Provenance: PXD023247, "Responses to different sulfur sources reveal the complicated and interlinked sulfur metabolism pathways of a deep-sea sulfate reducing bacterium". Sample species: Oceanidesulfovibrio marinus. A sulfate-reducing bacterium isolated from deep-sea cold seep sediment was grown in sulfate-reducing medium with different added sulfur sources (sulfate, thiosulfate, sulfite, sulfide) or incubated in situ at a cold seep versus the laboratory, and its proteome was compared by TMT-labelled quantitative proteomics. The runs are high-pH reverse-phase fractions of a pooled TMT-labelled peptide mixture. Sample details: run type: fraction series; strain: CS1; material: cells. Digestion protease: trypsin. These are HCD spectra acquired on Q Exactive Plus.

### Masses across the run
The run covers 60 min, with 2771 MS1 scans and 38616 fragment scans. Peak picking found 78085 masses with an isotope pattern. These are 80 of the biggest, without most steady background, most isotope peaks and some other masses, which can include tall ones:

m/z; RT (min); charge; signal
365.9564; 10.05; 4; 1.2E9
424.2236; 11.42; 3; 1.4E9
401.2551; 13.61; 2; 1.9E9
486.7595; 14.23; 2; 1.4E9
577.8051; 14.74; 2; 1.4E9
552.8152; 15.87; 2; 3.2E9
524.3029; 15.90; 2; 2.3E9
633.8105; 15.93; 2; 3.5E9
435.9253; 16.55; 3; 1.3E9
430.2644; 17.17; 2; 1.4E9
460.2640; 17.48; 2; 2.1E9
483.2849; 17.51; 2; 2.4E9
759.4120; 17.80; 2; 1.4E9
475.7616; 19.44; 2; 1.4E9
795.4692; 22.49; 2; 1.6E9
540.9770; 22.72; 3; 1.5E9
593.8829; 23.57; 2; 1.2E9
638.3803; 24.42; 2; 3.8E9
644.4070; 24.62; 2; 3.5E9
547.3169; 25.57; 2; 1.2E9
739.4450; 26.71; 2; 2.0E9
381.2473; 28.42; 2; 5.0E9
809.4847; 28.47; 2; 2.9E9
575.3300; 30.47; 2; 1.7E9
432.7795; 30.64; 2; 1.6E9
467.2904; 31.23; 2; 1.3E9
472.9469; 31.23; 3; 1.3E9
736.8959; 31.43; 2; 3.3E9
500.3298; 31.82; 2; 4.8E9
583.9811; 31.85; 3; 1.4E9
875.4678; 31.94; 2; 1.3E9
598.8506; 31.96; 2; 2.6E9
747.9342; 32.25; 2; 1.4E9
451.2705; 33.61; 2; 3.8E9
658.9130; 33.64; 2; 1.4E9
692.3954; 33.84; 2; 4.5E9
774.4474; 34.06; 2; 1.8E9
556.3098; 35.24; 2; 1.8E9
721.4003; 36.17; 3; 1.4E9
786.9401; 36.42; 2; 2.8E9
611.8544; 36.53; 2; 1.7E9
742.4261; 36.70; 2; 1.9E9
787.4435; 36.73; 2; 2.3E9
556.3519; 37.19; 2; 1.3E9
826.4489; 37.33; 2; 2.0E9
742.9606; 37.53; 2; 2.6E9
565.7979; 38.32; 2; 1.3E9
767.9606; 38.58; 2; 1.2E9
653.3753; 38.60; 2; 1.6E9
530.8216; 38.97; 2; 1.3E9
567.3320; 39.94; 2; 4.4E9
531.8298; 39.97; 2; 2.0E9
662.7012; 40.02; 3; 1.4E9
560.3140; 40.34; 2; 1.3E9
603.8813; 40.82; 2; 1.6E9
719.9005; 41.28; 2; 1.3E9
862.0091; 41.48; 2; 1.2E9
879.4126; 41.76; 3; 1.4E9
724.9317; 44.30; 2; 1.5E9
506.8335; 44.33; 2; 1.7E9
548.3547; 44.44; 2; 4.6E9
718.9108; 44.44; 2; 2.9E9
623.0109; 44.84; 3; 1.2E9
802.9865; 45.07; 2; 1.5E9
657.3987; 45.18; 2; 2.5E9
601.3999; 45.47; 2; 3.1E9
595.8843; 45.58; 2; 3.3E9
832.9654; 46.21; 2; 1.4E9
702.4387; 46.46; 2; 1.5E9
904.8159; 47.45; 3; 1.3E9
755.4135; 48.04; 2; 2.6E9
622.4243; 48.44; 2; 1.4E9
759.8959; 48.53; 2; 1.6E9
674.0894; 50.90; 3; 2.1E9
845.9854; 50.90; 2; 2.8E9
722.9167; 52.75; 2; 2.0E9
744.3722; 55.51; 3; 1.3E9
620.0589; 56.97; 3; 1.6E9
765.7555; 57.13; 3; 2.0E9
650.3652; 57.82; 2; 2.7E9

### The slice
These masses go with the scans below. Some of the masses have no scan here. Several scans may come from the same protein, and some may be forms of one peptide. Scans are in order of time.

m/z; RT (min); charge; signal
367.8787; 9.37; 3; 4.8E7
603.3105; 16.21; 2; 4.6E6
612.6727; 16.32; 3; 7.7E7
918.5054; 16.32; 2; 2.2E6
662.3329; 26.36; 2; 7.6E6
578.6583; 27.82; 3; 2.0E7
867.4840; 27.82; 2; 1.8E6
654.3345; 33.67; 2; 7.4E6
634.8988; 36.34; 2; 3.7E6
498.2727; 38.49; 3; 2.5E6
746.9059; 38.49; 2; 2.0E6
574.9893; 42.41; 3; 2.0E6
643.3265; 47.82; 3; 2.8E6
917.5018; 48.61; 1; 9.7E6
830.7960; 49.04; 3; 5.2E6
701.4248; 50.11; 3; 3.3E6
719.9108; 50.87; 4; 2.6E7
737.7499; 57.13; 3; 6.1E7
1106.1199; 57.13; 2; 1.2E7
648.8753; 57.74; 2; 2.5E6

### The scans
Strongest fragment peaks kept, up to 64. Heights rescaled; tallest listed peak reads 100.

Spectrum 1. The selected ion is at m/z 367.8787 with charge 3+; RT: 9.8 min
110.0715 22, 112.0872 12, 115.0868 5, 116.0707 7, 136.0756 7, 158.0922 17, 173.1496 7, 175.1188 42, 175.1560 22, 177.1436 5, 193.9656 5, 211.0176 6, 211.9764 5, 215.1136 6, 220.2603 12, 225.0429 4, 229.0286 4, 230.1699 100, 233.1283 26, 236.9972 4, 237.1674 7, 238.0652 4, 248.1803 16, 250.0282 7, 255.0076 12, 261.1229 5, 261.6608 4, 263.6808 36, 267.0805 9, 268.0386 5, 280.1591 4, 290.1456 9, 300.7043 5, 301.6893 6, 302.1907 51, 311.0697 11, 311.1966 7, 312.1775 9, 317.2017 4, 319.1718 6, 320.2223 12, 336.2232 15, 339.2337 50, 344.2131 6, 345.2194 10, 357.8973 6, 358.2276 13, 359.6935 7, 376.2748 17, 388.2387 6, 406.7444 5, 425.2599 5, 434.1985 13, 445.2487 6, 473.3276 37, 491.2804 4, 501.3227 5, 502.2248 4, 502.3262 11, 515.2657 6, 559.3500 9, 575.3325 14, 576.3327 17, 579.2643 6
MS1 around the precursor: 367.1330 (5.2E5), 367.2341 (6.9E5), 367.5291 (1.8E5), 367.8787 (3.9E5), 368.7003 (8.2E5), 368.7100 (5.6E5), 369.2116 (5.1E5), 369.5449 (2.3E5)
Best match: (+229.16)-ITRPDDR
Conf.: likely, 80%
Other possibilities: another sequence or form, unlikely, 20%
Peaks accounted for:
110.0715 22 (unknown), 112.0872 12 (R-NH3 immonium), 115.0868 5 (unknown), 116.0707 7 (unknown), 136.0756 7 (unknown), 158.0922 17 (y1-NH3), 173.1496 7 (unknown), 175.1188 42 (y1), 175.1560 22 (unknown), 177.1436 5 (unknown), 193.9656 5 (unknown), 211.0176 6 (unknown), 211.9764 5 (unknown), 215.1136 6 (unknown), 220.2603 12 (unknown), 225.0429 4 (unknown), 229.0286 4 (unknown), 230.1699 100 (cleaved tag), 233.1283 26 (unknown), 236.9972 4 (unknown), 237.1674 7 (unknown), 238.0652 4 (unknown), 248.1803 16 (unknown), 250.0282 7 (unknown), 255.0076 12 (unknown), 261.1229 5 (unknown), 261.6608 4 (unknown), 263.6808 36 (unknown), 267.0805 9 (unknown), 268.0386 5 (unknown), 280.1591 4 (unknown), 290.1456 9 (y2), 300.7043 5 (b3²⁺), 301.6893 6 (unknown), 302.1907 51 (unknown), 311.0697 11 (unknown), 311.1966 7 (unknown), 312.1775 9 (unknown), 317.2017 4 (unknown), 319.1718 6 (unknown), 320.2223 12 (unknown), 336.2232 15 (unknown), 339.2337 50 (unknown), 344.2131 6 (unknown), 345.2194 10 (unknown), 357.8973 6 (unknown), 358.2276 13 (unknown), 359.6935 7 (unknown), 376.2748 17 (unknown), 388.2387 6 (unknown), 406.7444 5 (b5²⁺), 425.2599 5 (unknown), 434.1985 13 (unknown), 445.2487 6 (unknown), 473.3276 37 (unknown), 491.2804 4 (unknown), 501.3227 5 (unknown), 502.2248 4 (y4), 502.3262 11 (unknown), 515.2657 6 (unknown), 559.3500 9 (unknown), 575.3325 14 (unknown), 576.3327 17 (unknown), 579.2643 6 (unknown)

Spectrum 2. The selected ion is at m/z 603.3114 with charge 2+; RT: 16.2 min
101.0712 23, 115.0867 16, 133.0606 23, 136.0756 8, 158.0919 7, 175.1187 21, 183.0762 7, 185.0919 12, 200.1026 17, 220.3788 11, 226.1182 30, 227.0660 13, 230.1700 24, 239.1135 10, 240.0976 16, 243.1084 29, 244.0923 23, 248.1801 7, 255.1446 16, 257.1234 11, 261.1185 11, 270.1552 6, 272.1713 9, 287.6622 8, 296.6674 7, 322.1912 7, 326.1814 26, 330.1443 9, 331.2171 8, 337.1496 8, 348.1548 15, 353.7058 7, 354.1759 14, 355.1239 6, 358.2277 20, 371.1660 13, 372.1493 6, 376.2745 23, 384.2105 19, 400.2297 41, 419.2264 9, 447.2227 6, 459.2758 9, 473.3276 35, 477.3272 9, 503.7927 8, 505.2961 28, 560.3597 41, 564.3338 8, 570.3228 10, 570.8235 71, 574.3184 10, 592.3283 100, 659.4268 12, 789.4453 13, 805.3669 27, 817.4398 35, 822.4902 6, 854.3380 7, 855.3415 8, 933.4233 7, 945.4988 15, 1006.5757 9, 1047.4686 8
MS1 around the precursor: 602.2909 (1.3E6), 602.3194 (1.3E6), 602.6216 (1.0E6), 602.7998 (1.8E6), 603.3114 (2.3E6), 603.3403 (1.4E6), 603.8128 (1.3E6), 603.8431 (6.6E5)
Best match: (+229.16)-QFSPQQQN
Conf.: confident, 99%
Other possibilities: -
Peaks accounted for:
101.0712 23 (Q immonium), 115.0867 16 (unknown), 133.0606 23 (y1), 136.0756 8 (unknown), 158.0919 7 (unknown), 175.1187 21 (unknown), 183.0762 7 (unknown), 185.0919 12 (unknown), 200.1026 17 (unknown), 220.3788 11 (unknown), 226.1182 30 (unknown), 227.0660 13 (unknown), 230.1700 24 (cleaved tag), 239.1135 10 (unknown), 240.0976 16 (unknown), 243.1084 29 (y2-H2O), 244.0923 23 (y2-NH3), 248.1801 7 (unknown), 255.1446 16 (unknown), 257.1234 11 (unknown), 261.1185 11 (y2), 270.1552 6 (unknown), 272.1713 9 (unknown), 287.6622 8 (unknown), 296.6674 7 (unknown), 322.1912 7 (unknown), 326.1814 26 (unknown), 330.1443 9 (unknown), 331.2171 8 (unknown), 337.1496 8 (unknown), 348.1548 15 (unknown), 353.7058 7 (unknown), 354.1759 14 (internal PQQ), 355.1239 6 (unknown), 358.2277 20 (b1), 371.1660 13 (y3-H2O), 372.1493 6 (y3-NH3), 376.2745 23 (unknown), 384.2105 19 (unknown), 400.2297 41 (unknown), 419.2264 9 (unknown), 447.2227 6 (unknown), 459.2758 9 (unknown), 473.3276 35 (unknown), 477.3272 9 (unknown), 503.7927 8 (unknown), 505.2961 28 (b2), 560.3597 41 (unknown), 564.3338 8 (a3), 570.3228 10 (unknown), 570.8235 71 (unknown), 574.3184 10 (b3-H2O), 592.3283 100 (b3), 659.4268 12 (unknown), 789.4453 13 (a5), 805.3669 27 (unknown), 817.4398 35 (b5), 822.4902 6 (unknown), 854.3380 7 (unknown), 855.3415 8 (unknown), 933.4233 7 (unknown), 945.4988 15 (b6), 1006.5757 9 (unknown), 1047.4686 8 (unknown)

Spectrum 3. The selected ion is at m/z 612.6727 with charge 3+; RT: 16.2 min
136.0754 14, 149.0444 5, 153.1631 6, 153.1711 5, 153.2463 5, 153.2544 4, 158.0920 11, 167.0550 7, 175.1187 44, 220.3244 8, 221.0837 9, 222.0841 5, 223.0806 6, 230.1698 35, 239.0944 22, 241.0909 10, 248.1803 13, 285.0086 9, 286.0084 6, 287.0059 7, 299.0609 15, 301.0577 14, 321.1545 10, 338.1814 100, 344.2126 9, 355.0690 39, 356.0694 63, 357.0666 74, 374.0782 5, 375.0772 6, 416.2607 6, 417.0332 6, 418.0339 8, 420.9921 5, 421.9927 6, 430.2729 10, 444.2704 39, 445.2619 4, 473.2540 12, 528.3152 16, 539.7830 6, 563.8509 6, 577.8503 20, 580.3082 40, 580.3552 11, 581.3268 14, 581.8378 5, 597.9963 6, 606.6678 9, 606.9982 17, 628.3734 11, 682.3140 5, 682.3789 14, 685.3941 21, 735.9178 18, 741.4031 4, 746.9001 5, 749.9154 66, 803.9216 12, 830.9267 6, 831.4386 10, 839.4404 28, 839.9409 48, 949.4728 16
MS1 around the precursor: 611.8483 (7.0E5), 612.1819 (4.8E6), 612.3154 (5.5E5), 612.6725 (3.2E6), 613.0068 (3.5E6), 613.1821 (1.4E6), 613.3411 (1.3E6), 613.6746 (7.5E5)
Best match: (+229.16)-NEGK(+229.16)PAVTNEYR
Conf.: confident, 99%
Other possibilities: -
Peaks accounted for:
136.0754 14 (Y immonium), 149.0444 5 (unknown), 153.1631 6 (unknown), 153.1711 5 (unknown), 153.2463 5 (unknown), 153.2544 4 (unknown), 158.0920 11 (y1-NH3), 167.0550 7 (unknown), 175.1187 44 (y1), 220.3244 8 (unknown), 221.0837 9 (unknown), 222.0841 5 (unknown), 223.0806 6 (unknown), 230.1698 35 (cleaved tag), 239.0944 22 (unknown), 241.0909 10 (unknown), 248.1803 13 (unknown), 285.0086 9 (unknown), 286.0084 6 (unknown), 287.0059 7 (unknown), 299.0609 15 (unknown), 301.0577 14 (unknown), 321.1545 10 (y2-NH3), 338.1814 100 (y2), 344.2126 9 (b1), 355.0690 39 (unknown), 356.0694 63 (unknown), 357.0666 74 (unknown), 374.0782 5 (unknown), 375.0772 6 (unknown), 416.2607 6 (unknown), 417.0332 6 (unknown), 418.0339 8 (unknown), 420.9921 5 (unknown), 421.9927 6 (unknown), 430.2729 10 (unknown), 444.2704 39 (b4²⁺), 445.2619 4 (a2), 473.2540 12 (b2), 528.3152 16 (b6²⁺), 539.7830 6 (unknown), 563.8509 6 (unknown), 577.8503 20 (b7²⁺), 580.3082 40 (unknown), 580.3552 11 (unknown), 581.3268 14 (unknown), 581.8378 5 (unknown), 597.9963 6 (unknown), 606.6678 9 (p-H2O³⁺), 606.9982 17 (p-NH3³⁺), 628.3734 11 (b8²⁺), 682.3140 5 (y5), 682.3789 14 (y10²⁺), 685.3941 21 (b9²⁺), 735.9178 18 (unknown), 741.4031 4 (b10-NH3²⁺), 746.9001 5 (y11²⁺), 749.9154 66 (b10²⁺), 803.9216 12 (unknown), 830.9267 6 (unknown), 831.4386 10 (unknown), 839.4404 28 (unknown), 839.9409 48 (unknown), 949.4728 16 (y8)

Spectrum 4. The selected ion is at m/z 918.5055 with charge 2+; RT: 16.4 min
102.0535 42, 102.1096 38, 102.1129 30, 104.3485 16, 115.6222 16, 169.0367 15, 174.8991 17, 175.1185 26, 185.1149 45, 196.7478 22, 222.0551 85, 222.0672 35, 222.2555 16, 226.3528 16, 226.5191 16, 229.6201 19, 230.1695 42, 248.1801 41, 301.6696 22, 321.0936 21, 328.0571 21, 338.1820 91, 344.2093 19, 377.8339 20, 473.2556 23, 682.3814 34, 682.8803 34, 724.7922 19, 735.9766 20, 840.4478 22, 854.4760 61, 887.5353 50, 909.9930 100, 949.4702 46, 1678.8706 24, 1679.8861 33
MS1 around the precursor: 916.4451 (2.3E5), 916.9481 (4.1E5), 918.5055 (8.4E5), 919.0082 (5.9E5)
Same neutral mass as scan 3, at another charge and at about the same time. Shared peaks include scan 3's b1, b2, y1, y2, y8 and y10²⁺.
Best match: (+229.16)-NEGK(+229.16)PAVTNEYR
Conf.: probable, 90%
Other possibilities: -
Peaks accounted for:
102.0535 42 (E immonium), 102.1096 38 (unknown), 102.1129 30 (unknown), 104.3485 16 (unknown), 115.6222 16 (unknown), 169.0367 15 (unknown), 174.8991 17 (unknown), 175.1185 26 (y1), 185.1149 45 (unknown), 196.7478 22 (unknown), 222.0551 85 (unknown), 222.0672 35 (unknown), 222.2555 16 (unknown), 226.3528 16 (unknown), 226.5191 16 (unknown), 229.6201 19 (unknown), 230.1695 42 (cleaved tag), 248.1801 41 (unknown), 301.6696 22 (unknown), 321.0936 21 (unknown), 328.0571 21 (unknown), 338.1820 91 (y2), 344.2093 19 (b1), 377.8339 20 (unknown), 473.2556 23 (b2), 682.3814 34 (y10²⁺), 682.8803 34 (y10²⁺ iso1), 724.7922 19 (unknown), 735.9766 20 (unknown), 840.4478 22 (unknown), 854.4760 61 (unknown), 887.5353 50 (b4), 909.9930 100 (p-NH3²⁺), 949.4702 46 (y8), 1678.8706 24 (unknown), 1679.8861 33 (unknown)

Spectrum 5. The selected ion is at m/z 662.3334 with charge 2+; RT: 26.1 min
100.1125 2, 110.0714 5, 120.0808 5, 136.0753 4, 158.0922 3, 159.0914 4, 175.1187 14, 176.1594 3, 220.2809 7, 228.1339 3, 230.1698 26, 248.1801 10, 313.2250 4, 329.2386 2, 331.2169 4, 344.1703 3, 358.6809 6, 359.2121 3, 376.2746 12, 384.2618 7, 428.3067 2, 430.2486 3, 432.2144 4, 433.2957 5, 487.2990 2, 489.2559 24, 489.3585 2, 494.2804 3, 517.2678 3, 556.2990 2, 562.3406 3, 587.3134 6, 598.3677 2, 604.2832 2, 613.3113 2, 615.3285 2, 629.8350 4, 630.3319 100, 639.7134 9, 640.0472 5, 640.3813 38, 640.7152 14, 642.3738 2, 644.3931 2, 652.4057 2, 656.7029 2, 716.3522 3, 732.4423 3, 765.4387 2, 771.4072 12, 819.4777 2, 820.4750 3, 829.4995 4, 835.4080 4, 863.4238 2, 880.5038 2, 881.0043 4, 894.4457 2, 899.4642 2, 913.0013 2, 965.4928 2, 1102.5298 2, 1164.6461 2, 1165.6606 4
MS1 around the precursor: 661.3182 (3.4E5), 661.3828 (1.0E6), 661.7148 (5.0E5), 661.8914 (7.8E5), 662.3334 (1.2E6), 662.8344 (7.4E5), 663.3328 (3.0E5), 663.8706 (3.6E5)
Best match: (+229.16)-M(+15.99)ELTN(+0.98)GAWR
Conf.: possible, 45%
Other possibilities: another sequence or form, possible, 55%
Peaks accounted for:
100.1125 2 (unknown), 110.0714 5 (unknown), 120.0808 5 (unknown), 136.0753 4 (unknown), 158.0922 3 (y1-NH3), 159.0914 4 (W immonium), 175.1187 14 (y1), 176.1594 3 (unknown), 220.2809 7 (unknown), 228.1339 3 (unknown), 230.1698 26 (cleaved tag), 248.1801 10 (unknown), 313.2250 4 (unknown), 329.2386 2 (unknown), 331.2169 4 (unknown), 344.1703 3 (y2-NH3), 358.6809 6 (unknown), 359.2121 3 (unknown), 376.2746 12 (unknown), 384.2618 7 (unknown), 428.3067 2 (unknown), 430.2486 3 (unknown), 432.2144 4 (unknown), 433.2957 5 (unknown), 487.2990 2 (unknown), 489.2559 24 (y4), 489.3585 2 (unknown), 494.2804 3 (unknown), 517.2678 3 (unknown), 556.2990 2 (unknown), 562.3406 3 (unknown), 587.3134 6 (unknown), 598.3677 2 (unknown), 604.2832 2 (y5), 613.3113 2 (unknown), 615.3285 2 (unknown), 629.8350 4 (unknown), 630.3319 100 (p-CH4SO²⁺), 639.7134 9 (unknown), 640.0472 5 (unknown), 640.3813 38 (unknown), 640.7152 14 (unknown), 642.3738 2 (unknown), 644.3931 2 (unknown), 652.4057 2 (unknown), 656.7029 2 (unknown), 716.3522 3 (unknown), 732.4423 3 (unknown), 765.4387 2 (unknown), 771.4072 12 (b5-CH4SO), 819.4777 2 (unknown), 820.4750 3 (unknown), 829.4995 4 (unknown), 835.4080 4 (b5), 863.4238 2 (unknown), 880.5038 2 (unknown), 881.0043 4 (unknown), 894.4457 2 (unknown), 899.4642 2 (b7-CH4SO), 913.0013 2 (unknown), 965.4928 2 (unknown), 1102.5298 2 (unknown), 1164.6461 2 (unknown), 1165.6606 4 (unknown)

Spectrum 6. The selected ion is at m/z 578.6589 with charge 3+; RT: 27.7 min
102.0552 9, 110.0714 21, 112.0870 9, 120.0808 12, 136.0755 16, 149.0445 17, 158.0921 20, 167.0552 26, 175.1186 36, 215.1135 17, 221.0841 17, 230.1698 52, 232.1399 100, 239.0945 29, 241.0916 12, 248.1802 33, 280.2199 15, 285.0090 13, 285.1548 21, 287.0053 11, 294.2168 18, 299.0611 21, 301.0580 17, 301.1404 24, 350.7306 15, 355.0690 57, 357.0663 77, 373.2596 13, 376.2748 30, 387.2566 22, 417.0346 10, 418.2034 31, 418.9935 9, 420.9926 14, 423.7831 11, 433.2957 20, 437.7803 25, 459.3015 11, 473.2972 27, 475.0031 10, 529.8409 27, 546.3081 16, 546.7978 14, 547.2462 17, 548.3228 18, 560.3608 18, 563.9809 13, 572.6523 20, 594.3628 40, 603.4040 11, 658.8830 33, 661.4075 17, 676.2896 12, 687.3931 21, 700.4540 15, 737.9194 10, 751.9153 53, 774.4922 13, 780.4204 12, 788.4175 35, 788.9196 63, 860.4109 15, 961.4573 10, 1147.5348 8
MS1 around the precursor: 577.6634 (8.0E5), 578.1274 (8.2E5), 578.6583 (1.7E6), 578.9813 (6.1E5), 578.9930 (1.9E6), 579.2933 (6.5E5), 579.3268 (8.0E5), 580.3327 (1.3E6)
Best match: (+229.16)-K(+229.16)WTALEEGEGR
Conf.: confident, 99%
Other possibilities: -
Peaks accounted for:
102.0552 9 (E immonium), 110.0714 21 (unknown), 112.0870 9 (R-NH3 immonium), 120.0808 12 (unknown), 136.0755 16 (unknown), 149.0445 17 (unknown), 158.0921 20 (y1-NH3), 167.0552 26 (unknown), 175.1186 36 (y1), 215.1135 17 (y2-NH3), 221.0841 17 (unknown), 230.1698 52 (cleaved tag), 232.1399 100 (y2), 239.0945 29 (unknown), 241.0916 12 (unknown), 248.1802 33 (unknown), 280.2199 15 (unknown), 285.0090 13 (unknown), 285.1548 21 (unknown), 287.0053 11 (unknown), 294.2168 18 (b1²⁺), 299.0611 21 (unknown), 301.0580 17 (unknown), 301.1404 24 (unknown), 350.7306 15 (unknown), 355.0690 57 (unknown), 357.0663 77 (unknown), 373.2596 13 (unknown), 376.2748 30 (unknown), 387.2566 22 (b2²⁺), 417.0346 10 (unknown), 418.2034 31 (y4), 418.9935 9 (unknown), 420.9926 14 (unknown), 423.7831 11 (unknown), 433.2957 20 (unknown), 437.7803 25 (b3²⁺), 459.3015 11 (unknown), 473.2972 27 (b4²⁺), 475.0031 10 (unknown), 529.8409 27 (b5²⁺), 546.3081 16 (unknown), 546.7978 14 (unknown), 547.2462 17 (y5), 548.3228 18 (unknown), 560.3608 18 (unknown), 563.9809 13 (unknown), 572.6523 20 (p-H2O³⁺), 594.3628 40 (b6²⁺), 603.4040 11 (unknown), 658.8830 33 (b7²⁺), 661.4075 17 (unknown), 676.2896 12 (y6), 687.3931 21 (b8²⁺), 700.4540 15 (unknown), 737.9194 10 (unknown), 751.9153 53 (b9²⁺), 774.4922 13 (unknown), 780.4204 12 (b10²⁺), 788.4175 35 (unknown), 788.9196 63 (unknown), 860.4109 15 (y8), 961.4573 10 (y9), 1147.5348 8 (y10)

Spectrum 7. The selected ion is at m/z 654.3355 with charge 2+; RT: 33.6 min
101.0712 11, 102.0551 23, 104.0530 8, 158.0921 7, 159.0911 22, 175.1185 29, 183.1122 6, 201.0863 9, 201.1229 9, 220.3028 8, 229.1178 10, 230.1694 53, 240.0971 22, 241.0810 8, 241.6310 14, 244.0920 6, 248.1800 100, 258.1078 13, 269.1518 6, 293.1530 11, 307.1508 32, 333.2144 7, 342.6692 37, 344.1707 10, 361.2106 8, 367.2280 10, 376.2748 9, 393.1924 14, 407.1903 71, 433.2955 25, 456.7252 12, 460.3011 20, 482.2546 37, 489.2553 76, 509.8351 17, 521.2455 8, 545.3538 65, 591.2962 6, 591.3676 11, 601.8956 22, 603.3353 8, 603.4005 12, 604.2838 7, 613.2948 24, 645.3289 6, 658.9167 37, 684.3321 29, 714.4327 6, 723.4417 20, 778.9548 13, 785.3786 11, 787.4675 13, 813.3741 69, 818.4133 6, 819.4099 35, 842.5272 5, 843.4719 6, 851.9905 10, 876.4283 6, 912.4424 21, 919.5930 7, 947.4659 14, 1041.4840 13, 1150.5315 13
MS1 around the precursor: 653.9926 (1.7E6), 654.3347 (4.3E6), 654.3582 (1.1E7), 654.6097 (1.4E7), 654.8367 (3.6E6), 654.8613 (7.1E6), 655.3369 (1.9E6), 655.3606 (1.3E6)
Best match: (+229.16)-MELTN(+0.98)GAWR
Conf.: confident, 99%
Other possibilities: -
Peaks accounted for:
101.0712 11 (unknown), 102.0551 23 (E immonium), 104.0530 8 (M immonium), 158.0921 7 (y1-NH3), 159.0911 22 (W immonium), 175.1185 29 (y1), 183.1122 6 (unknown), 201.0863 9 (unknown), 201.1229 9 (unknown), 220.3028 8 (unknown), 229.1178 10 (unknown), 230.1694 53 (cleaved tag), 240.0971 22 (unknown), 241.0810 8 (unknown), 241.6310 14 (unknown), 244.0920 6 (unknown), 248.1800 100 (unknown), 258.1078 13 (unknown), 269.1518 6 (unknown), 293.1530 11 (unknown), 307.1508 32 (unknown), 333.2144 7 (a1), 342.6692 37 (unknown), 344.1707 10 (y2-NH3), 361.2106 8 (b1), 367.2280 10 (unknown), 376.2748 9 (unknown), 393.1924 14 (unknown), 407.1903 71 (unknown), 433.2955 25 (unknown), 456.7252 12 (unknown), 460.3011 20 (unknown), 482.2546 37 (unknown), 489.2553 76 (y4), 509.8351 17 (unknown), 521.2455 8 (unknown), 545.3538 65 (unknown), 591.2962 6 (unknown), 591.3676 11 (unknown), 601.8956 22 (unknown), 603.3353 8 (b3), 603.4005 12 (unknown), 604.2838 7 (y5), 613.2948 24 (unknown), 645.3289 6 (p-H2O²⁺), 658.9167 37 (unknown), 684.3321 29 (unknown), 714.4327 6 (unknown), 723.4417 20 (unknown), 778.9548 13 (unknown), 785.3786 11 (unknown), 787.4675 13 (unknown), 813.3741 69 (unknown), 818.4133 6 (y7), 819.4099 35 (b5), 842.5272 5 (unknown), 843.4719 6 (unknown), 851.9905 10 (unknown), 876.4283 6 (b6), 912.4424 21 (unknown), 919.5930 7 (unknown), 947.4659 14 (b7), 1041.4840 13 (unknown), 1150.5315 13 (unknown)

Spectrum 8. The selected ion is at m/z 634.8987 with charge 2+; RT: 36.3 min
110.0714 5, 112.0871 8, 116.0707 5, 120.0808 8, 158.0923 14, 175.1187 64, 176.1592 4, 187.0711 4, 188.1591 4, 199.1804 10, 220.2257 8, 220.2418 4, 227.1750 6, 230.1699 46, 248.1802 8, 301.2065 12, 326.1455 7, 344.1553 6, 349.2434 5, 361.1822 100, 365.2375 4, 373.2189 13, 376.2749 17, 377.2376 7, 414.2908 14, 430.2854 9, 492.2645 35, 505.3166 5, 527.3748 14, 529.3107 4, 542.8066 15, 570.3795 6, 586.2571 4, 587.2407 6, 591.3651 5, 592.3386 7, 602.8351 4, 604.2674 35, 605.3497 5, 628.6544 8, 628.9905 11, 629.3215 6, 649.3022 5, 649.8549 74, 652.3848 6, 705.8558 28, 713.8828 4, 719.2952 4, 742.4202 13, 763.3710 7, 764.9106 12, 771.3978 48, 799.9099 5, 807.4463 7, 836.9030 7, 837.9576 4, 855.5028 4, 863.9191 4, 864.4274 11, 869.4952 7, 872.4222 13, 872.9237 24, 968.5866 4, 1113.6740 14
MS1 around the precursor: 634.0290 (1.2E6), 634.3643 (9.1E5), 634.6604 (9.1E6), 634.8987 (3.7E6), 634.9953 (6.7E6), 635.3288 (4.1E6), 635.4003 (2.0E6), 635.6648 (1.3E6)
Best match: (+229.16)-ALGVHWK(+229.16)
Conf.: probable, 90%
Other possibilities: -
Peaks accounted for:
110.0714 5 (H immonium), 112.0871 8 (unknown), 116.0707 5 (unknown), 120.0808 8 (unknown), 158.0923 14 (unknown), 175.1187 64 (unknown), 176.1592 4 (unknown), 187.0711 4 (unknown), 188.1591 4 (unknown), 199.1804 10 (unknown), 220.2257 8 (unknown), 220.2418 4 (unknown), 227.1750 6 (unknown), 230.1699 46 (cleaved tag), 248.1802 8 (unknown), 301.2065 12 (b1), 326.1455 7 (unknown), 344.1553 6 (unknown), 349.2434 5 (unknown), 361.1822 100 (unknown), 365.2375 4 (unknown), 373.2189 13 (unknown), 376.2749 17 (y1), 377.2376 7 (unknown), 414.2908 14 (b2), 430.2854 9 (unknown), 492.2645 35 (unknown), 505.3166 5 (unknown), 527.3748 14 (unknown), 529.3107 4 (unknown), 542.8066 15 (unknown), 570.3795 6 (b4), 586.2571 4 (unknown), 587.2407 6 (unknown), 591.3651 5 (unknown), 592.3386 7 (unknown), 602.8351 4 (unknown), 604.2674 35 (unknown), 605.3497 5 (unknown), 628.6544 8 (unknown), 628.9905 11 (unknown), 629.3215 6 (unknown), 649.3022 5 (unknown), 649.8549 74 (unknown), 652.3848 6 (unknown), 705.8558 28 (unknown), 713.8828 4 (unknown), 719.2952 4 (unknown), 742.4202 13 (unknown), 763.3710 7 (unknown), 764.9106 12 (unknown), 771.3978 48 (unknown), 799.9099 5 (unknown), 807.4463 7 (unknown), 836.9030 7 (unknown), 837.9576 4 (unknown), 855.5028 4 (y5), 863.9191 4 (unknown), 864.4274 11 (unknown), 869.4952 7 (unknown), 872.4222 13 (unknown), 872.9237 24 (unknown), 968.5866 4 (y6), 1113.6740 14 (unknown)

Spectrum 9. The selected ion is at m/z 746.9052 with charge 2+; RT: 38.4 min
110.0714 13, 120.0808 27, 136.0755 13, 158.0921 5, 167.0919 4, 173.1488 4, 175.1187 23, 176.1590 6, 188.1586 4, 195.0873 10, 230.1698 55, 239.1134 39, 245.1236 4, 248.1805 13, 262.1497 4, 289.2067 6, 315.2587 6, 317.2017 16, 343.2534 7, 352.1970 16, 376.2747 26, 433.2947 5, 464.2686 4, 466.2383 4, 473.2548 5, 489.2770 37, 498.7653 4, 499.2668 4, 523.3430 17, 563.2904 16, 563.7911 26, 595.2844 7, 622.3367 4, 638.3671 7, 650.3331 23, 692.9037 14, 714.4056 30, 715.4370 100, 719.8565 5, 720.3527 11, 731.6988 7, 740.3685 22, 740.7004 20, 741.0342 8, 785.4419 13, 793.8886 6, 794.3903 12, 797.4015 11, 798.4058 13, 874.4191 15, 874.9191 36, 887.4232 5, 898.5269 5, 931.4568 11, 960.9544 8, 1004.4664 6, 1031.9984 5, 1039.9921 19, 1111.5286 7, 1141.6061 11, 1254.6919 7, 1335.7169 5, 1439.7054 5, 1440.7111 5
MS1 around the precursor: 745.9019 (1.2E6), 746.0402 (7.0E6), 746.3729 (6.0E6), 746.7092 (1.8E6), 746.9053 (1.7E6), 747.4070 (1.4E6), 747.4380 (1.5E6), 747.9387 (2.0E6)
Best match: THINEIFDFK(+229.16)
Conf.: confident, 99%
Other possibilities: -
Peaks accounted for:
110.0714 13 (H immonium), 120.0808 27 (F immonium), 136.0755 13 (unknown), 158.0921 5 (unknown), 167.0919 4 (unknown), 173.1488 4 (unknown), 175.1187 23 (unknown), 176.1590 6 (unknown), 188.1586 4 (unknown), 195.0873 10 (unknown), 230.1698 55 (cleaved tag), 239.1134 39 (b2), 245.1236 4 (unknown), 248.1805 13 (unknown), 262.1497 4 (unknown), 289.2067 6 (unknown), 315.2587 6 (unknown), 317.2017 16 (unknown), 343.2534 7 (unknown), 352.1970 16 (b3), 376.2747 26 (y1), 433.2947 5 (unknown), 464.2686 4 (unknown), 466.2383 4 (b4), 473.2548 5 (unknown), 489.2770 37 (unknown), 498.7653 4 (unknown), 499.2668 4 (unknown), 523.3430 17 (y2), 563.2904 16 (unknown), 563.7911 26 (unknown), 595.2844 7 (b5), 622.3367 4 (unknown), 638.3671 7 (y3), 650.3331 23 (unknown), 692.9037 14 (unknown), 714.4056 30 (unknown), 715.4370 100 (unknown), 719.8565 5 (unknown), 720.3527 11 (unknown), 731.6988 7 (unknown), 740.3685 22 (unknown), 740.7004 20 (unknown), 741.0342 8 (unknown), 785.4419 13 (y4), 793.8886 6 (unknown), 794.3903 12 (unknown), 797.4015 11 (unknown), 798.4058 13 (unknown), 874.4191 15 (unknown), 874.9191 36 (unknown), 887.4232 5 (unknown), 898.5269 5 (y5), 931.4568 11 (unknown), 960.9544 8 (unknown), 1004.4664 6 (unknown), 1031.9984 5 (unknown), 1039.9921 19 (unknown), 1111.5286 7 (unknown), 1141.6061 11 (y7), 1254.6919 7 (y8), 1335.7169 5 (unknown), 1439.7054 5 (unknown), 1440.7111 5 (unknown)

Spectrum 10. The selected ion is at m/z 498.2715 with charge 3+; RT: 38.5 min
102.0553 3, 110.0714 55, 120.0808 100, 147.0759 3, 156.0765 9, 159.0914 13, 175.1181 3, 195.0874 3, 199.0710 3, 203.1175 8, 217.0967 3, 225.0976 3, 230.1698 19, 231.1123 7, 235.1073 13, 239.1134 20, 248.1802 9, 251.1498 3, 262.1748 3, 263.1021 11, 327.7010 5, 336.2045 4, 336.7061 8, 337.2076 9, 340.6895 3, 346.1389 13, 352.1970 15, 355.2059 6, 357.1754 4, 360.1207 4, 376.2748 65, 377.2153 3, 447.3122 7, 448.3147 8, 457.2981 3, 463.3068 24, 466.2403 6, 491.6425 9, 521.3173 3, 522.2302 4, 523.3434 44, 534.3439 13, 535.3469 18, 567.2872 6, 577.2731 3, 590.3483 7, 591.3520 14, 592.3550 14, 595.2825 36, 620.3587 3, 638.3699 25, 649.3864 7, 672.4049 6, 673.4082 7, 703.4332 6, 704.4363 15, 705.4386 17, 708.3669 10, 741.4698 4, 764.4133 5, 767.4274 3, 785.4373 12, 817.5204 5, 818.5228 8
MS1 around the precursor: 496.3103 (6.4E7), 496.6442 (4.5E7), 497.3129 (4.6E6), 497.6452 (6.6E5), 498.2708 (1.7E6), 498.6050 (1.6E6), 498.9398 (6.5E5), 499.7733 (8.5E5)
The same neutral mass as scan 9, in a different charge state and at about the same time. The peaks in common include scan 9's b2, b3, b4, b5, y1, y2, y3 and y4.
Best match: THINEIFDFK(+229.16)
Conf.: confident, 99%
Other possibilities: -
Peaks accounted for:
102.0553 3 (E immonium), 110.0714 55 (H immonium), 120.0808 100 (F immonium), 147.0759 3 (unknown), 156.0765 9 (unknown), 159.0914 13 (unknown), 175.1181 3 (unknown), 195.0874 3 (unknown), 199.0710 3 (unknown), 203.1175 8 (unknown), 217.0967 3 (unknown), 225.0976 3 (unknown), 230.1698 19 (cleaved tag), 231.1123 7 (unknown), 235.1073 13 (internal FD-CO), 239.1134 20 (b2), 248.1802 9 (unknown), 251.1498 3 (internal HI), 262.1748 3 (y2²⁺), 263.1021 11 (internal FD), 327.7010 5 (unknown), 336.2045 4 (unknown), 336.7061 8 (unknown), 337.2076 9 (unknown), 340.6895 3 (unknown), 346.1389 13 (unknown), 352.1970 15 (b3), 355.2059 6 (unknown), 357.1754 4 (internal INE), 360.1207 4 (unknown), 376.2748 65 (y1), 377.2153 3 (unknown), 447.3122 7 (unknown), 448.3147 8 (unknown), 457.2981 3 (unknown), 463.3068 24 (unknown), 466.2403 6 (b4), 491.6425 9 (unknown), 521.3173 3 (unknown), 522.2302 4 (unknown), 523.3434 44 (y2), 534.3439 13 (unknown), 535.3469 18 (unknown), 567.2872 6 (a5), 577.2731 3 (b5-H2O), 590.3483 7 (unknown), 591.3520 14 (unknown), 592.3550 14 (unknown), 595.2825 36 (b5), 620.3587 3 (y3-H2O), 638.3699 25 (y3), 649.3864 7 (unknown), 672.4049 6 (unknown), 673.4082 7 (unknown), 703.4332 6 (unknown), 704.4363 15 (unknown), 705.4386 17 (unknown), 708.3669 10 (b6), 741.4698 4 (unknown), 764.4133 5 (unknown), 767.4274 3 (y4-H2O), 785.4373 12 (y4), 817.5204 5 (unknown), 818.5228 8 (unknown)

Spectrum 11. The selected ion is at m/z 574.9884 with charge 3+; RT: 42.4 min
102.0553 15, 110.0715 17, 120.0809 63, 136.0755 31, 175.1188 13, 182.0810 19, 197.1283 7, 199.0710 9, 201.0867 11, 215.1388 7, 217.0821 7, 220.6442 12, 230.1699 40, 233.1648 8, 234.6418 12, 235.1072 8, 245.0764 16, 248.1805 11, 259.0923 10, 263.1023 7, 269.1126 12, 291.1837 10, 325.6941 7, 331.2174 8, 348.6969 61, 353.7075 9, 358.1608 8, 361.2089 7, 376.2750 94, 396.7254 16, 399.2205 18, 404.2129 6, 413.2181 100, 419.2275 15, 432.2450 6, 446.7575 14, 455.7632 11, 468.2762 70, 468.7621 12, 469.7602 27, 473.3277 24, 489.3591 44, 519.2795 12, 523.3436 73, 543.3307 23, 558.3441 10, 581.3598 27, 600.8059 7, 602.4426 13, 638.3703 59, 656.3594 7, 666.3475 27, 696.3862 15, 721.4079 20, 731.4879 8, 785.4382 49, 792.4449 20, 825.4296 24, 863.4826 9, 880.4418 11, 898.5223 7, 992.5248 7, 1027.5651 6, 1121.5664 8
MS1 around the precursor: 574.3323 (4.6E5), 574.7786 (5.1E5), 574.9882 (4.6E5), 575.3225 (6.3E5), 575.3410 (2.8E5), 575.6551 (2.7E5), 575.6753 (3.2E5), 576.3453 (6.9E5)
Against scan 9, the neutral mass is about 230.15 Da heavier. Recurring here: that scan's y1, y2, y3, y4 and y5. Shifted by that mass: scan 9's b4 to 696.3862, b5 to 825.4296.
Best match: (+229.16)-THIN(+0.98)EIFDFK(+229.16)
Conf.: confident, 99%
Other possibilities: -
Peaks accounted for:
102.0553 15 (E immonium), 110.0715 17 (H immonium), 120.0809 63 (F immonium), 136.0755 31 (unknown), 175.1188 13 (unknown), 182.0810 19 (unknown), 197.1283 7 (unknown), 199.0710 9 (unknown), 201.0867 11 (unknown), 215.1388 7 (unknown), 217.0821 7 (internal N(+0.98)E-CO), 220.6442 12 (unknown), 230.1699 40 (cleaved tag), 233.1648 8 (unknown), 234.6418 12 (b2²⁺), 235.1072 8 (internal FD-CO), 245.0764 16 (internal N(+0.98)E), 248.1805 11 (unknown), 259.0923 10 (unknown), 263.1023 7 (internal FD), 269.1126 12 (unknown), 291.1837 10 (b3²⁺), 325.6941 7 (unknown), 331.2174 8 (b1), 348.6969 61 (b4²⁺), 353.7075 9 (unknown), 358.1608 8 (internal IN(+0.98)E), 361.2089 7 (unknown), 376.2750 94 (y1), 396.7254 16 (unknown), 399.2205 18 (unknown), 404.2129 6 (b5-H2O²⁺), 413.2181 100 (b5²⁺), 419.2275 15 (y8³⁺), 432.2450 6 (unknown), 446.7575 14 (unknown), 455.7632 11 (unknown), 468.2762 70 (b2), 468.7621 12 (unknown), 469.7602 27 (b6²⁺), 473.3277 24 (unknown), 489.3591 44 (unknown), 519.2795 12 (unknown), 523.3436 73 (y2), 543.3307 23 (unknown), 558.3441 10 (unknown), 581.3598 27 (b3), 600.8059 7 (b8²⁺), 602.4426 13 (unknown), 638.3703 59 (y3), 656.3594 7 (unknown), 666.3475 27 (unknown), 696.3862 15 (b4), 721.4079 20 (unknown), 731.4879 8 (unknown), 785.4382 49 (y4), 792.4449 20 (unknown), 825.4296 24 (b5), 863.4826 9 (unknown), 880.4418 11 (unknown), 898.5223 7 (y5), 992.5248 7 (unknown), 1027.5651 6 (y6), 1121.5664 8 (unknown)

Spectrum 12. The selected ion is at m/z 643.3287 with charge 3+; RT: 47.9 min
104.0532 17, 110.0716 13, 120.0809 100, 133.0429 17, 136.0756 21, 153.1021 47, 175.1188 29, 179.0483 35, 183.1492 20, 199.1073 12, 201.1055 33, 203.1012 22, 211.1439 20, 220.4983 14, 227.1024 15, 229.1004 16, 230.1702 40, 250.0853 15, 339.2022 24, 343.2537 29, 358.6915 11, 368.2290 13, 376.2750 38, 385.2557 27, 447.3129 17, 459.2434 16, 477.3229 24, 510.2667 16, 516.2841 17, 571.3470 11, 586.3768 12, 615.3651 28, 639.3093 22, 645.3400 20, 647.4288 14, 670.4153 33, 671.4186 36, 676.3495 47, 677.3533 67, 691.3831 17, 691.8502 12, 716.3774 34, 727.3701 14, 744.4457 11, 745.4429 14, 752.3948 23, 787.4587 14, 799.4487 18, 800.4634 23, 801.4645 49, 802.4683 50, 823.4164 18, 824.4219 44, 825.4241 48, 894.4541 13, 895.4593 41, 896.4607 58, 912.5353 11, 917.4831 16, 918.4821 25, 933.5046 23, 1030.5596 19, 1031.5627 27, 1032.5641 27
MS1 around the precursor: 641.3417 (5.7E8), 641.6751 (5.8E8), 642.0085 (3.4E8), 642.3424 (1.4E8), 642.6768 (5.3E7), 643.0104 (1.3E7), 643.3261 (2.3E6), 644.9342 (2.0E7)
Best match: (+229.16)-EASQAMSELLEATYR
Conf.: likely, 70%
Other possibilities: another sequence or form, unlikely, 30%
Peaks accounted for:
104.0532 17 (M immonium), 110.0716 13 (unknown), 120.0809 100 (unknown), 133.0429 17 (unknown), 136.0756 21 (Y immonium), 153.1021 47 (unknown), 175.1188 29 (y1), 179.0483 35 (unknown), 183.1492 20 (unknown), 199.1073 12 (unknown), 201.1055 33 (unknown), 203.1012 22 (unknown), 211.1439 20 (unknown), 220.4983 14 (unknown), 227.1024 15 (unknown), 229.1004 16 (unknown), 230.1702 40 (cleaved tag), 250.0853 15 (unknown), 339.2022 24 (unknown), 343.2537 29 (unknown), 358.6915 11 (unknown), 368.2290 13 (unknown), 376.2750 38 (unknown), 385.2557 27 (unknown), 447.3129 17 (unknown), 459.2434 16 (unknown), 477.3229 24 (unknown), 510.2667 16 (y4), 516.2841 17 (unknown), 571.3470 11 (unknown), 586.3768 12 (unknown), 615.3651 28 (unknown), 639.3093 22 (y5), 645.3400 20 (b4), 647.4288 14 (unknown), 670.4153 33 (unknown), 671.4186 36 (unknown), 676.3495 47 (unknown), 677.3533 67 (unknown), 691.3831 17 (unknown), 691.8502 12 (unknown), 716.3774 34 (b5), 727.3701 14 (unknown), 744.4457 11 (unknown), 745.4429 14 (unknown), 752.3948 23 (y6), 787.4587 14 (unknown), 799.4487 18 (unknown), 800.4634 23 (unknown), 801.4645 49 (unknown), 802.4683 50 (unknown), 823.4164 18 (unknown), 824.4219 44 (unknown), 825.4241 48 (unknown), 894.4541 13 (unknown), 895.4593 41 (unknown), 896.4607 58 (unknown), 912.5353 11 (unknown), 917.4831 16 (unknown), 918.4821 25 (unknown), 933.5046 23 (unknown), 1030.5596 19 (unknown), 1031.5627 27 (unknown), 1032.5641 27 (unknown)

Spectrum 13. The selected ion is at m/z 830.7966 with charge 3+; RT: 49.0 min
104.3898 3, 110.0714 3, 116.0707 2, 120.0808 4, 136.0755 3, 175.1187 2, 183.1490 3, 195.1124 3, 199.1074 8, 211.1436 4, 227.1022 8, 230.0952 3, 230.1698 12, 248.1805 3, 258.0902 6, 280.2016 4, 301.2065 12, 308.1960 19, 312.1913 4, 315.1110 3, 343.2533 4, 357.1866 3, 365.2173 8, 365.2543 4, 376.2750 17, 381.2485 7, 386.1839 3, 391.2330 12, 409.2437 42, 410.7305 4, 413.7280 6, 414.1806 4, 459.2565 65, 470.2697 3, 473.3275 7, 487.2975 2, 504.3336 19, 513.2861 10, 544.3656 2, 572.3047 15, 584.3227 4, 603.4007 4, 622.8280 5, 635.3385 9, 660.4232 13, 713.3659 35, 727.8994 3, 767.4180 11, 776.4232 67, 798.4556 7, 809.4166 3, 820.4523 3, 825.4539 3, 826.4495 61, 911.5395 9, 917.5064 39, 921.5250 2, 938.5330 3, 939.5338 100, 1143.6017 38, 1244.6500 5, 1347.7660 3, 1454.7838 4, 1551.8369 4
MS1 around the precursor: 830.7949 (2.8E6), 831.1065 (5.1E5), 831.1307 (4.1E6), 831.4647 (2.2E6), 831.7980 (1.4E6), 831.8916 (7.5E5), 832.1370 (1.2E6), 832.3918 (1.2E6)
Best match: (+229.16)-APDAELLPPLTPEPC(+57.02)GVQK(+229.16)
Conf.: confident, 99%
Other possibilities: -
Peaks accounted for:
104.3898 3 (unknown), 110.0714 3 (unknown), 116.0707 2 (unknown), 120.0808 4 (unknown), 136.0755 3 (unknown), 175.1187 2 (unknown), 183.1490 3 (internal LP-CO), 195.1124 3 (internal PP), 199.1074 8 (internal TP), 211.1436 4 (internal LP), 227.1022 8 (internal PE), 230.0952 3 (internal PC(+57.02)-CO), 230.1698 12 (cleaved tag), 248.1805 3 (unknown), 258.0902 6 (internal PC(+57.02)), 280.2016 4 (unknown), 301.2065 12 (b1), 308.1960 19 (internal LPP), 312.1913 4 (internal PLT), 315.1110 3 (internal PC(+57.02)G), 343.2533 4 (unknown), 357.1866 3 (unknown), 365.2173 8 (unknown), 365.2543 4 (unknown), 376.2750 17 (y1), 381.2485 7 (unknown), 386.1839 3 (unknown), 391.2330 12 (unknown), 409.2437 42 (internal PPLT), 410.7305 4 (y5²⁺), 413.7280 6 (unknown), 414.1806 4 (internal PC(+57.02)GV), 459.2565 65 (y6²⁺), 470.2697 3 (unknown), 473.3275 7 (unknown), 487.2975 2 (unknown), 504.3336 19 (y2), 513.2861 10 (b3), 544.3656 2 (unknown), 572.3047 15 (y8²⁺), 584.3227 4 (b4), 603.4007 4 (y3), 622.8280 5 (y9²⁺), 635.3385 9 (internal PPLTPE), 660.4232 13 (y4), 713.3659 35 (b5), 727.8994 3 (y11²⁺), 767.4180 11 (y12-H2O²⁺), 776.4232 67 (y12²⁺), 798.4556 7 (a6), 809.4166 3 (unknown), 820.4523 3 (y5), 825.4539 3 (unknown), 826.4495 61 (b6), 911.5395 9 (a7), 917.5064 39 (y6), 921.5250 2 (b7-H2O), 938.5330 3 (unknown), 939.5338 100 (b7), 1143.6017 38 (y8), 1244.6500 5 (y9), 1347.7660 3 (b11), 1454.7838 4 (y11), 1551.8369 4 (y12)

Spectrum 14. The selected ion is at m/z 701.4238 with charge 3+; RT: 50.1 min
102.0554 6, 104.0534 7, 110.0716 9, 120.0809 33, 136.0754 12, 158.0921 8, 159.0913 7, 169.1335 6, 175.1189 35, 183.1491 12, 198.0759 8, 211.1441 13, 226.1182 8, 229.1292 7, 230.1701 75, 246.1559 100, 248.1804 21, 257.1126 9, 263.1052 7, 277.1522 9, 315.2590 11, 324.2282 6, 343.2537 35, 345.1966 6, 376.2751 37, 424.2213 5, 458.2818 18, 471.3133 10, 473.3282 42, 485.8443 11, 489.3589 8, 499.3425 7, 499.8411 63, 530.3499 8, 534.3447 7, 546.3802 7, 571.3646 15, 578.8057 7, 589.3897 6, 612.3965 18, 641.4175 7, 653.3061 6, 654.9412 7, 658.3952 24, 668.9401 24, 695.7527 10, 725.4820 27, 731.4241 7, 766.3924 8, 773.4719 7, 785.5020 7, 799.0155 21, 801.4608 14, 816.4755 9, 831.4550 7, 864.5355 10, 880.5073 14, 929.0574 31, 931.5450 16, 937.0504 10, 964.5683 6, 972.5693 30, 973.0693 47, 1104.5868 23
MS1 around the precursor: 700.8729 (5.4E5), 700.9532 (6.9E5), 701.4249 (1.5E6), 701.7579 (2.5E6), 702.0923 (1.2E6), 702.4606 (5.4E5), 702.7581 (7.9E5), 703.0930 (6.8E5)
Best match: (+229.16)-LQGLK(+229.16)PQIIFMEAR
Conf.: confident, 99%
Other possibilities: -
Peaks accounted for:
102.0554 6 (E immonium), 104.0534 7 (M immonium), 110.0716 9 (unknown), 120.0809 33 (F immonium), 136.0754 12 (unknown), 158.0921 8 (y1-NH3), 159.0913 7 (unknown), 169.1335 6 (unknown), 175.1189 35 (y1), 183.1491 12 (unknown), 198.0759 8 (unknown), 211.1441 13 (unknown), 226.1182 8 (internal PQ), 229.1292 7 (y2-NH3), 230.1701 75 (cleaved tag), 246.1559 100 (y2), 248.1804 21 (unknown), 257.1126 9 (unknown), 263.1052 7 (unknown), 277.1522 9 (unknown), 315.2590 11 (a1), 324.2282 6 (unknown), 343.2537 35 (b1), 345.1966 6 (unknown), 376.2751 37 (unknown), 424.2213 5 (unknown), 458.2818 18 (unknown), 471.3133 10 (b2), 473.3282 42 (unknown), 485.8443 11 (unknown), 489.3589 8 (unknown), 499.3425 7 (unknown), 499.8411 63 (b5²⁺), 530.3499 8 (unknown), 534.3447 7 (unknown), 546.3802 7 (unknown), 571.3646 15 (unknown), 578.8057 7 (unknown), 589.3897 6 (unknown), 612.3965 18 (b7²⁺), 641.4175 7 (b4), 653.3061 6 (y5), 654.9412 7 (unknown), 658.3952 24 (unknown), 668.9401 24 (b8²⁺), 695.7527 10 (p-NH3³⁺), 725.4820 27 (b9²⁺), 731.4241 7 (y10²⁺), 766.3924 8 (y6), 773.4719 7 (unknown), 785.5020 7 (unknown), 799.0155 21 (b10²⁺), 801.4608 14 (unknown), 816.4755 9 (y12²⁺), 831.4550 7 (unknown), 864.5355 10 (b11²⁺), 880.5073 14 (y13²⁺), 929.0574 31 (b12²⁺), 931.5450 16 (unknown), 937.0504 10 (unknown), 964.5683 6 (b13²⁺), 972.5693 30 (unknown), 973.0693 47 (unknown), 1104.5868 23 (y9)

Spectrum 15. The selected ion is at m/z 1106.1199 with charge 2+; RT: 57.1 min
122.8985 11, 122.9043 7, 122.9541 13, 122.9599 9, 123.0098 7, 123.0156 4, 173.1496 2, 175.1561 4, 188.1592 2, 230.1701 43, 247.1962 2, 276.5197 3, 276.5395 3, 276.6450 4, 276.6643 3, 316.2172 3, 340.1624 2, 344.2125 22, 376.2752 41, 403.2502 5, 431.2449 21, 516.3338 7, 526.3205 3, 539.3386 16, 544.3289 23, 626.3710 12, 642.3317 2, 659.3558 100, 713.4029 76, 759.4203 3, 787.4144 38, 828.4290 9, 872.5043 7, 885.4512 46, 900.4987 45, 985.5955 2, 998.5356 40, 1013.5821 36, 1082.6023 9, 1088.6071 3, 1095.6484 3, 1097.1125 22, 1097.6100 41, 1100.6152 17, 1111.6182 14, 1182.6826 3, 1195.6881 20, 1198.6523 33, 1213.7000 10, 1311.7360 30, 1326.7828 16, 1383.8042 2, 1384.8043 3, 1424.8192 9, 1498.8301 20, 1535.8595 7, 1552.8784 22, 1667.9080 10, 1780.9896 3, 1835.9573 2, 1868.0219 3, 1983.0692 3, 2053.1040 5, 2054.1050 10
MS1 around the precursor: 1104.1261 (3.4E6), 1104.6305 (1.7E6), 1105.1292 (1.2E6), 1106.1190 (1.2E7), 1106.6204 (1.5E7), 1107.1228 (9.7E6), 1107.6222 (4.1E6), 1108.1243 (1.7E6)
Best match: (+229.16)-NSIDQILSILGDSSYK(+229.16)
Conf.: confident, 99%
Other possibilities: -
Peaks accounted for:
122.8985 11 (unknown), 122.9043 7 (unknown), 122.9541 13 (unknown), 122.9599 9 (unknown), 123.0098 7 (unknown), 123.0156 4 (unknown), 173.1496 2 (unknown), 175.1561 4 (unknown), 188.1592 2 (unknown), 230.1701 43 (cleaved tag), 247.1962 2 (unknown), 276.5197 3 (unknown), 276.5395 3 (unknown), 276.6450 4 (unknown), 276.6643 3 (unknown), 316.2172 3 (a1), 340.1624 2 (unknown), 344.2125 22 (b1), 376.2752 41 (y1), 403.2502 5 (a2), 431.2449 21 (b2), 516.3338 7 (a3), 526.3205 3 (b3-H2O), 539.3386 16 (y2), 544.3289 23 (b3), 626.3710 12 (y3), 642.3317 2 (b4-NH3), 659.3558 100 (b4), 713.4029 76 (y4), 759.4203 3 (a5), 787.4144 38 (b5), 828.4290 9 (y5), 872.5043 7 (a6), 885.4512 46 (y6), 900.4987 45 (b6), 985.5955 2 (unknown), 998.5356 40 (y7), 1013.5821 36 (b7), 1082.6023 9 (b8-H2O), 1088.6071 3 (unknown), 1095.6484 3 (unknown), 1097.1125 22 (p-H2O²⁺), 1097.6100 41 (p-NH3²⁺), 1100.6152 17 (b8), 1111.6182 14 (y8), 1182.6826 3 (unknown), 1195.6881 20 (b9-H2O), 1198.6523 33 (y9), 1213.7000 10 (b9), 1311.7360 30 (y10), 1326.7828 16 (b10), 1383.8042 2 (b11), 1384.8043 3 (b11 iso1), 1424.8192 9 (y11), 1498.8301 20 (b12), 1535.8595 7 (y12-NH3), 1552.8784 22 (y12), 1667.9080 10 (y13), 1780.9896 3 (y14), 1835.9573 2 (b15), 1868.0219 3 (y15), 1983.0692 3 (unknown), 2053.1040 5 (unknown), 2054.1050 10 (unknown)

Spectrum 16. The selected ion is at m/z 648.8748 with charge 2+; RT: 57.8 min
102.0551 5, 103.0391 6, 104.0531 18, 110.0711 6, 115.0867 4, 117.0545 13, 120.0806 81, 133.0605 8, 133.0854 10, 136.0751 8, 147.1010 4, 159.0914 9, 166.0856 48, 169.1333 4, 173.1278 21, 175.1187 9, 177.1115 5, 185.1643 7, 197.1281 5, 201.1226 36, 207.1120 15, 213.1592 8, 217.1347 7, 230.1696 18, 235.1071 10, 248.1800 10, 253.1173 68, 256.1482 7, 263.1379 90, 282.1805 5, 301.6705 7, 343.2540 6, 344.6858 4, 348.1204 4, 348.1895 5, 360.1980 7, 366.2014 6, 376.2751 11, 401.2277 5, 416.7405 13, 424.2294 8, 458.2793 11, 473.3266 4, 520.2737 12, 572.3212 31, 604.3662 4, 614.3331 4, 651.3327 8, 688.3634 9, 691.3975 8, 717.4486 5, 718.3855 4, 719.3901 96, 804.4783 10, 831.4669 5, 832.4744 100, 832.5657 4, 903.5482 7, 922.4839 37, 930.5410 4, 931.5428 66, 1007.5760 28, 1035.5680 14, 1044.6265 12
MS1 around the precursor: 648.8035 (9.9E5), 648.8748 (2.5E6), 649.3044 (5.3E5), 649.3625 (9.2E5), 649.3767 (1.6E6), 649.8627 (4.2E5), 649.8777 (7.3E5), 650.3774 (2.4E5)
Best match: (+229.16)-IDNFLVLSF
Conf.: confident, 99%
Other possibilities: -
Peaks accounted for:
102.0551 5 (unknown), 103.0391 6 (unknown), 104.0531 18 (unknown), 110.0711 6 (unknown), 115.0867 4 (unknown), 117.0545 13 (unknown), 120.0806 81 (F immonium), 133.0605 8 (unknown), 133.0854 10 (unknown), 136.0751 8 (unknown), 147.1010 4 (unknown), 159.0914 9 (unknown), 166.0856 48 (y1), 169.1333 4 (unknown), 173.1278 21 (internal LS-CO), 175.1187 9 (unknown), 177.1115 5 (unknown), 185.1643 7 (internal LV-CO), 197.1281 5 (unknown), 201.1226 36 (internal LS), 207.1120 15 (unknown), 213.1592 8 (internal LV), 217.1347 7 (unknown), 230.1696 18 (cleaved tag), 235.1071 10 (y2-H2O), 248.1800 10 (unknown), 253.1173 68 (y2), 256.1482 7 (unknown), 263.1379 90 (unknown), 282.1805 5 (unknown), 301.6705 7 (unknown), 343.2540 6 (b1), 344.6858 4 (unknown), 348.1204 4 (unknown), 348.1895 5 (y3-H2O), 360.1980 7 (unknown), 366.2014 6 (y3), 376.2751 11 (unknown), 401.2277 5 (unknown), 416.7405 13 (unknown), 424.2294 8 (unknown), 458.2793 11 (b2), 473.3266 4 (unknown), 520.2737 12 (unknown), 572.3212 31 (b3), 604.3662 4 (unknown), 614.3331 4 (unknown), 651.3327 8 (unknown), 688.3634 9 (unknown), 691.3975 8 (a4), 717.4486 5 (unknown), 718.3855 4 (unknown), 719.3901 96 (b4), 804.4783 10 (a5), 831.4669 5 (unknown), 832.4744 100 (b5), 832.5657 4 (unknown), 903.5482 7 (a6), 922.4839 37 (unknown), 930.5410 4 (unknown), 931.5428 66 (b6), 1007.5760 28 (unknown), 1035.5680 14 (unknown), 1044.6265 12 (b7)

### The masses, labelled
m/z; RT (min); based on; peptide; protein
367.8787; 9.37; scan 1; (+229.16)-ITRPDDR (uncertain); pyruvate carboxylase (A0ABX6NCB6), if the peptide is right
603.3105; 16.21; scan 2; (+229.16)-QFSPQQQN; ABC transporter substrate-binding protein (A0ABX6NAA4)
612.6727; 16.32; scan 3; (+229.16)-NEGK(+229.16)PAVTNEYR; hypD
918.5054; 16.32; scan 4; (+229.16)-NEGK(+229.16)PAVTNEYR; hypD
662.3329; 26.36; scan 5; (+229.16)-M(+15.99)ELTN(+0.98)GAWR (only a guess); ABC transporter substrate-binding protein (A0ABX6NAA4), if the peptide is right
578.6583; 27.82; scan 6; (+229.16)-K(+229.16)WTALEEGEGR; rapZ
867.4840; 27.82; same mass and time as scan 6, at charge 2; (+229.16)-K(+229.16)WTALEEGEGR; rapZ
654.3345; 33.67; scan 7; (+229.16)-MELTN(+0.98)GAWR; ABC transporter substrate-binding protein (A0ABX6NAA4)
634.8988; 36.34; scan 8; (+229.16)-ALGVHWK(+229.16); ABC transporter substrate-binding protein (A0ABX6NAA4)
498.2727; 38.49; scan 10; THINEIFDFK(+229.16); ABC transporter substrate-binding protein (A0ABX6NAA4)
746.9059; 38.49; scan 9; THINEIFDFK(+229.16); ABC transporter substrate-binding protein (A0ABX6NAA4)
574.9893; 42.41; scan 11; (+229.16)-THIN(+0.98)EIFDFK(+229.16); ABC transporter substrate-binding protein (A0ABX6NAA4)
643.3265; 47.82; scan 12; (+229.16)-EASQAMSELLEATYR (uncertain); ABC transporter substrate-binding protein (A0ABX6NAA4), if the peptide is right
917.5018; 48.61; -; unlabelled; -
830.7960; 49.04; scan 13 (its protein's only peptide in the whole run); (+229.16)-APDAELLPPLTPEPC(+57.02)GVQK(+229.16); Uncharacterized protein (A0A6P1ZGT9) (rests on one peptide)
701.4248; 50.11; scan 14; (+229.16)-LQGLK(+229.16)PQIIFMEAR; rapZ
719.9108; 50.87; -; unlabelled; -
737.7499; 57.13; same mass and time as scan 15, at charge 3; (+229.16)-NSIDQILSILGDSSYK(+229.16); ABC transporter substrate-binding protein (A0ABX6NAA4)
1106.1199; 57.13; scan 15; (+229.16)-NSIDQILSILGDSSYK(+229.16); ABC transporter substrate-binding protein (A0ABX6NAA4)
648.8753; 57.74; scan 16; (+229.16)-IDNFLVLSF; hypD

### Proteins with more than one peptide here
- Scans 2, 7, 8, 9, 10, 11 and 15: 5 peptides of ABC transporter substrate-binding protein (E8L03_00690, A0ABX6NAA4). These scans cover residues 34-49, 63-72, 78-92 and 150-158 of its 204 residues. Scans 5 and 12 may belong here too.
- Scans 3, 4 and 16: 2 peptides of Hydrogenase formation protein HypD (hypD, A0ABX6NJH6). These scans cover residues 160-168 and 238-249 of its 363 residues.
- Scans 6 and 14: 2 peptides of RNase adapter RapZ (rapZ, A0ABX6NBR5). These scans cover residues 92-105 and 180-190 of its 313 residues.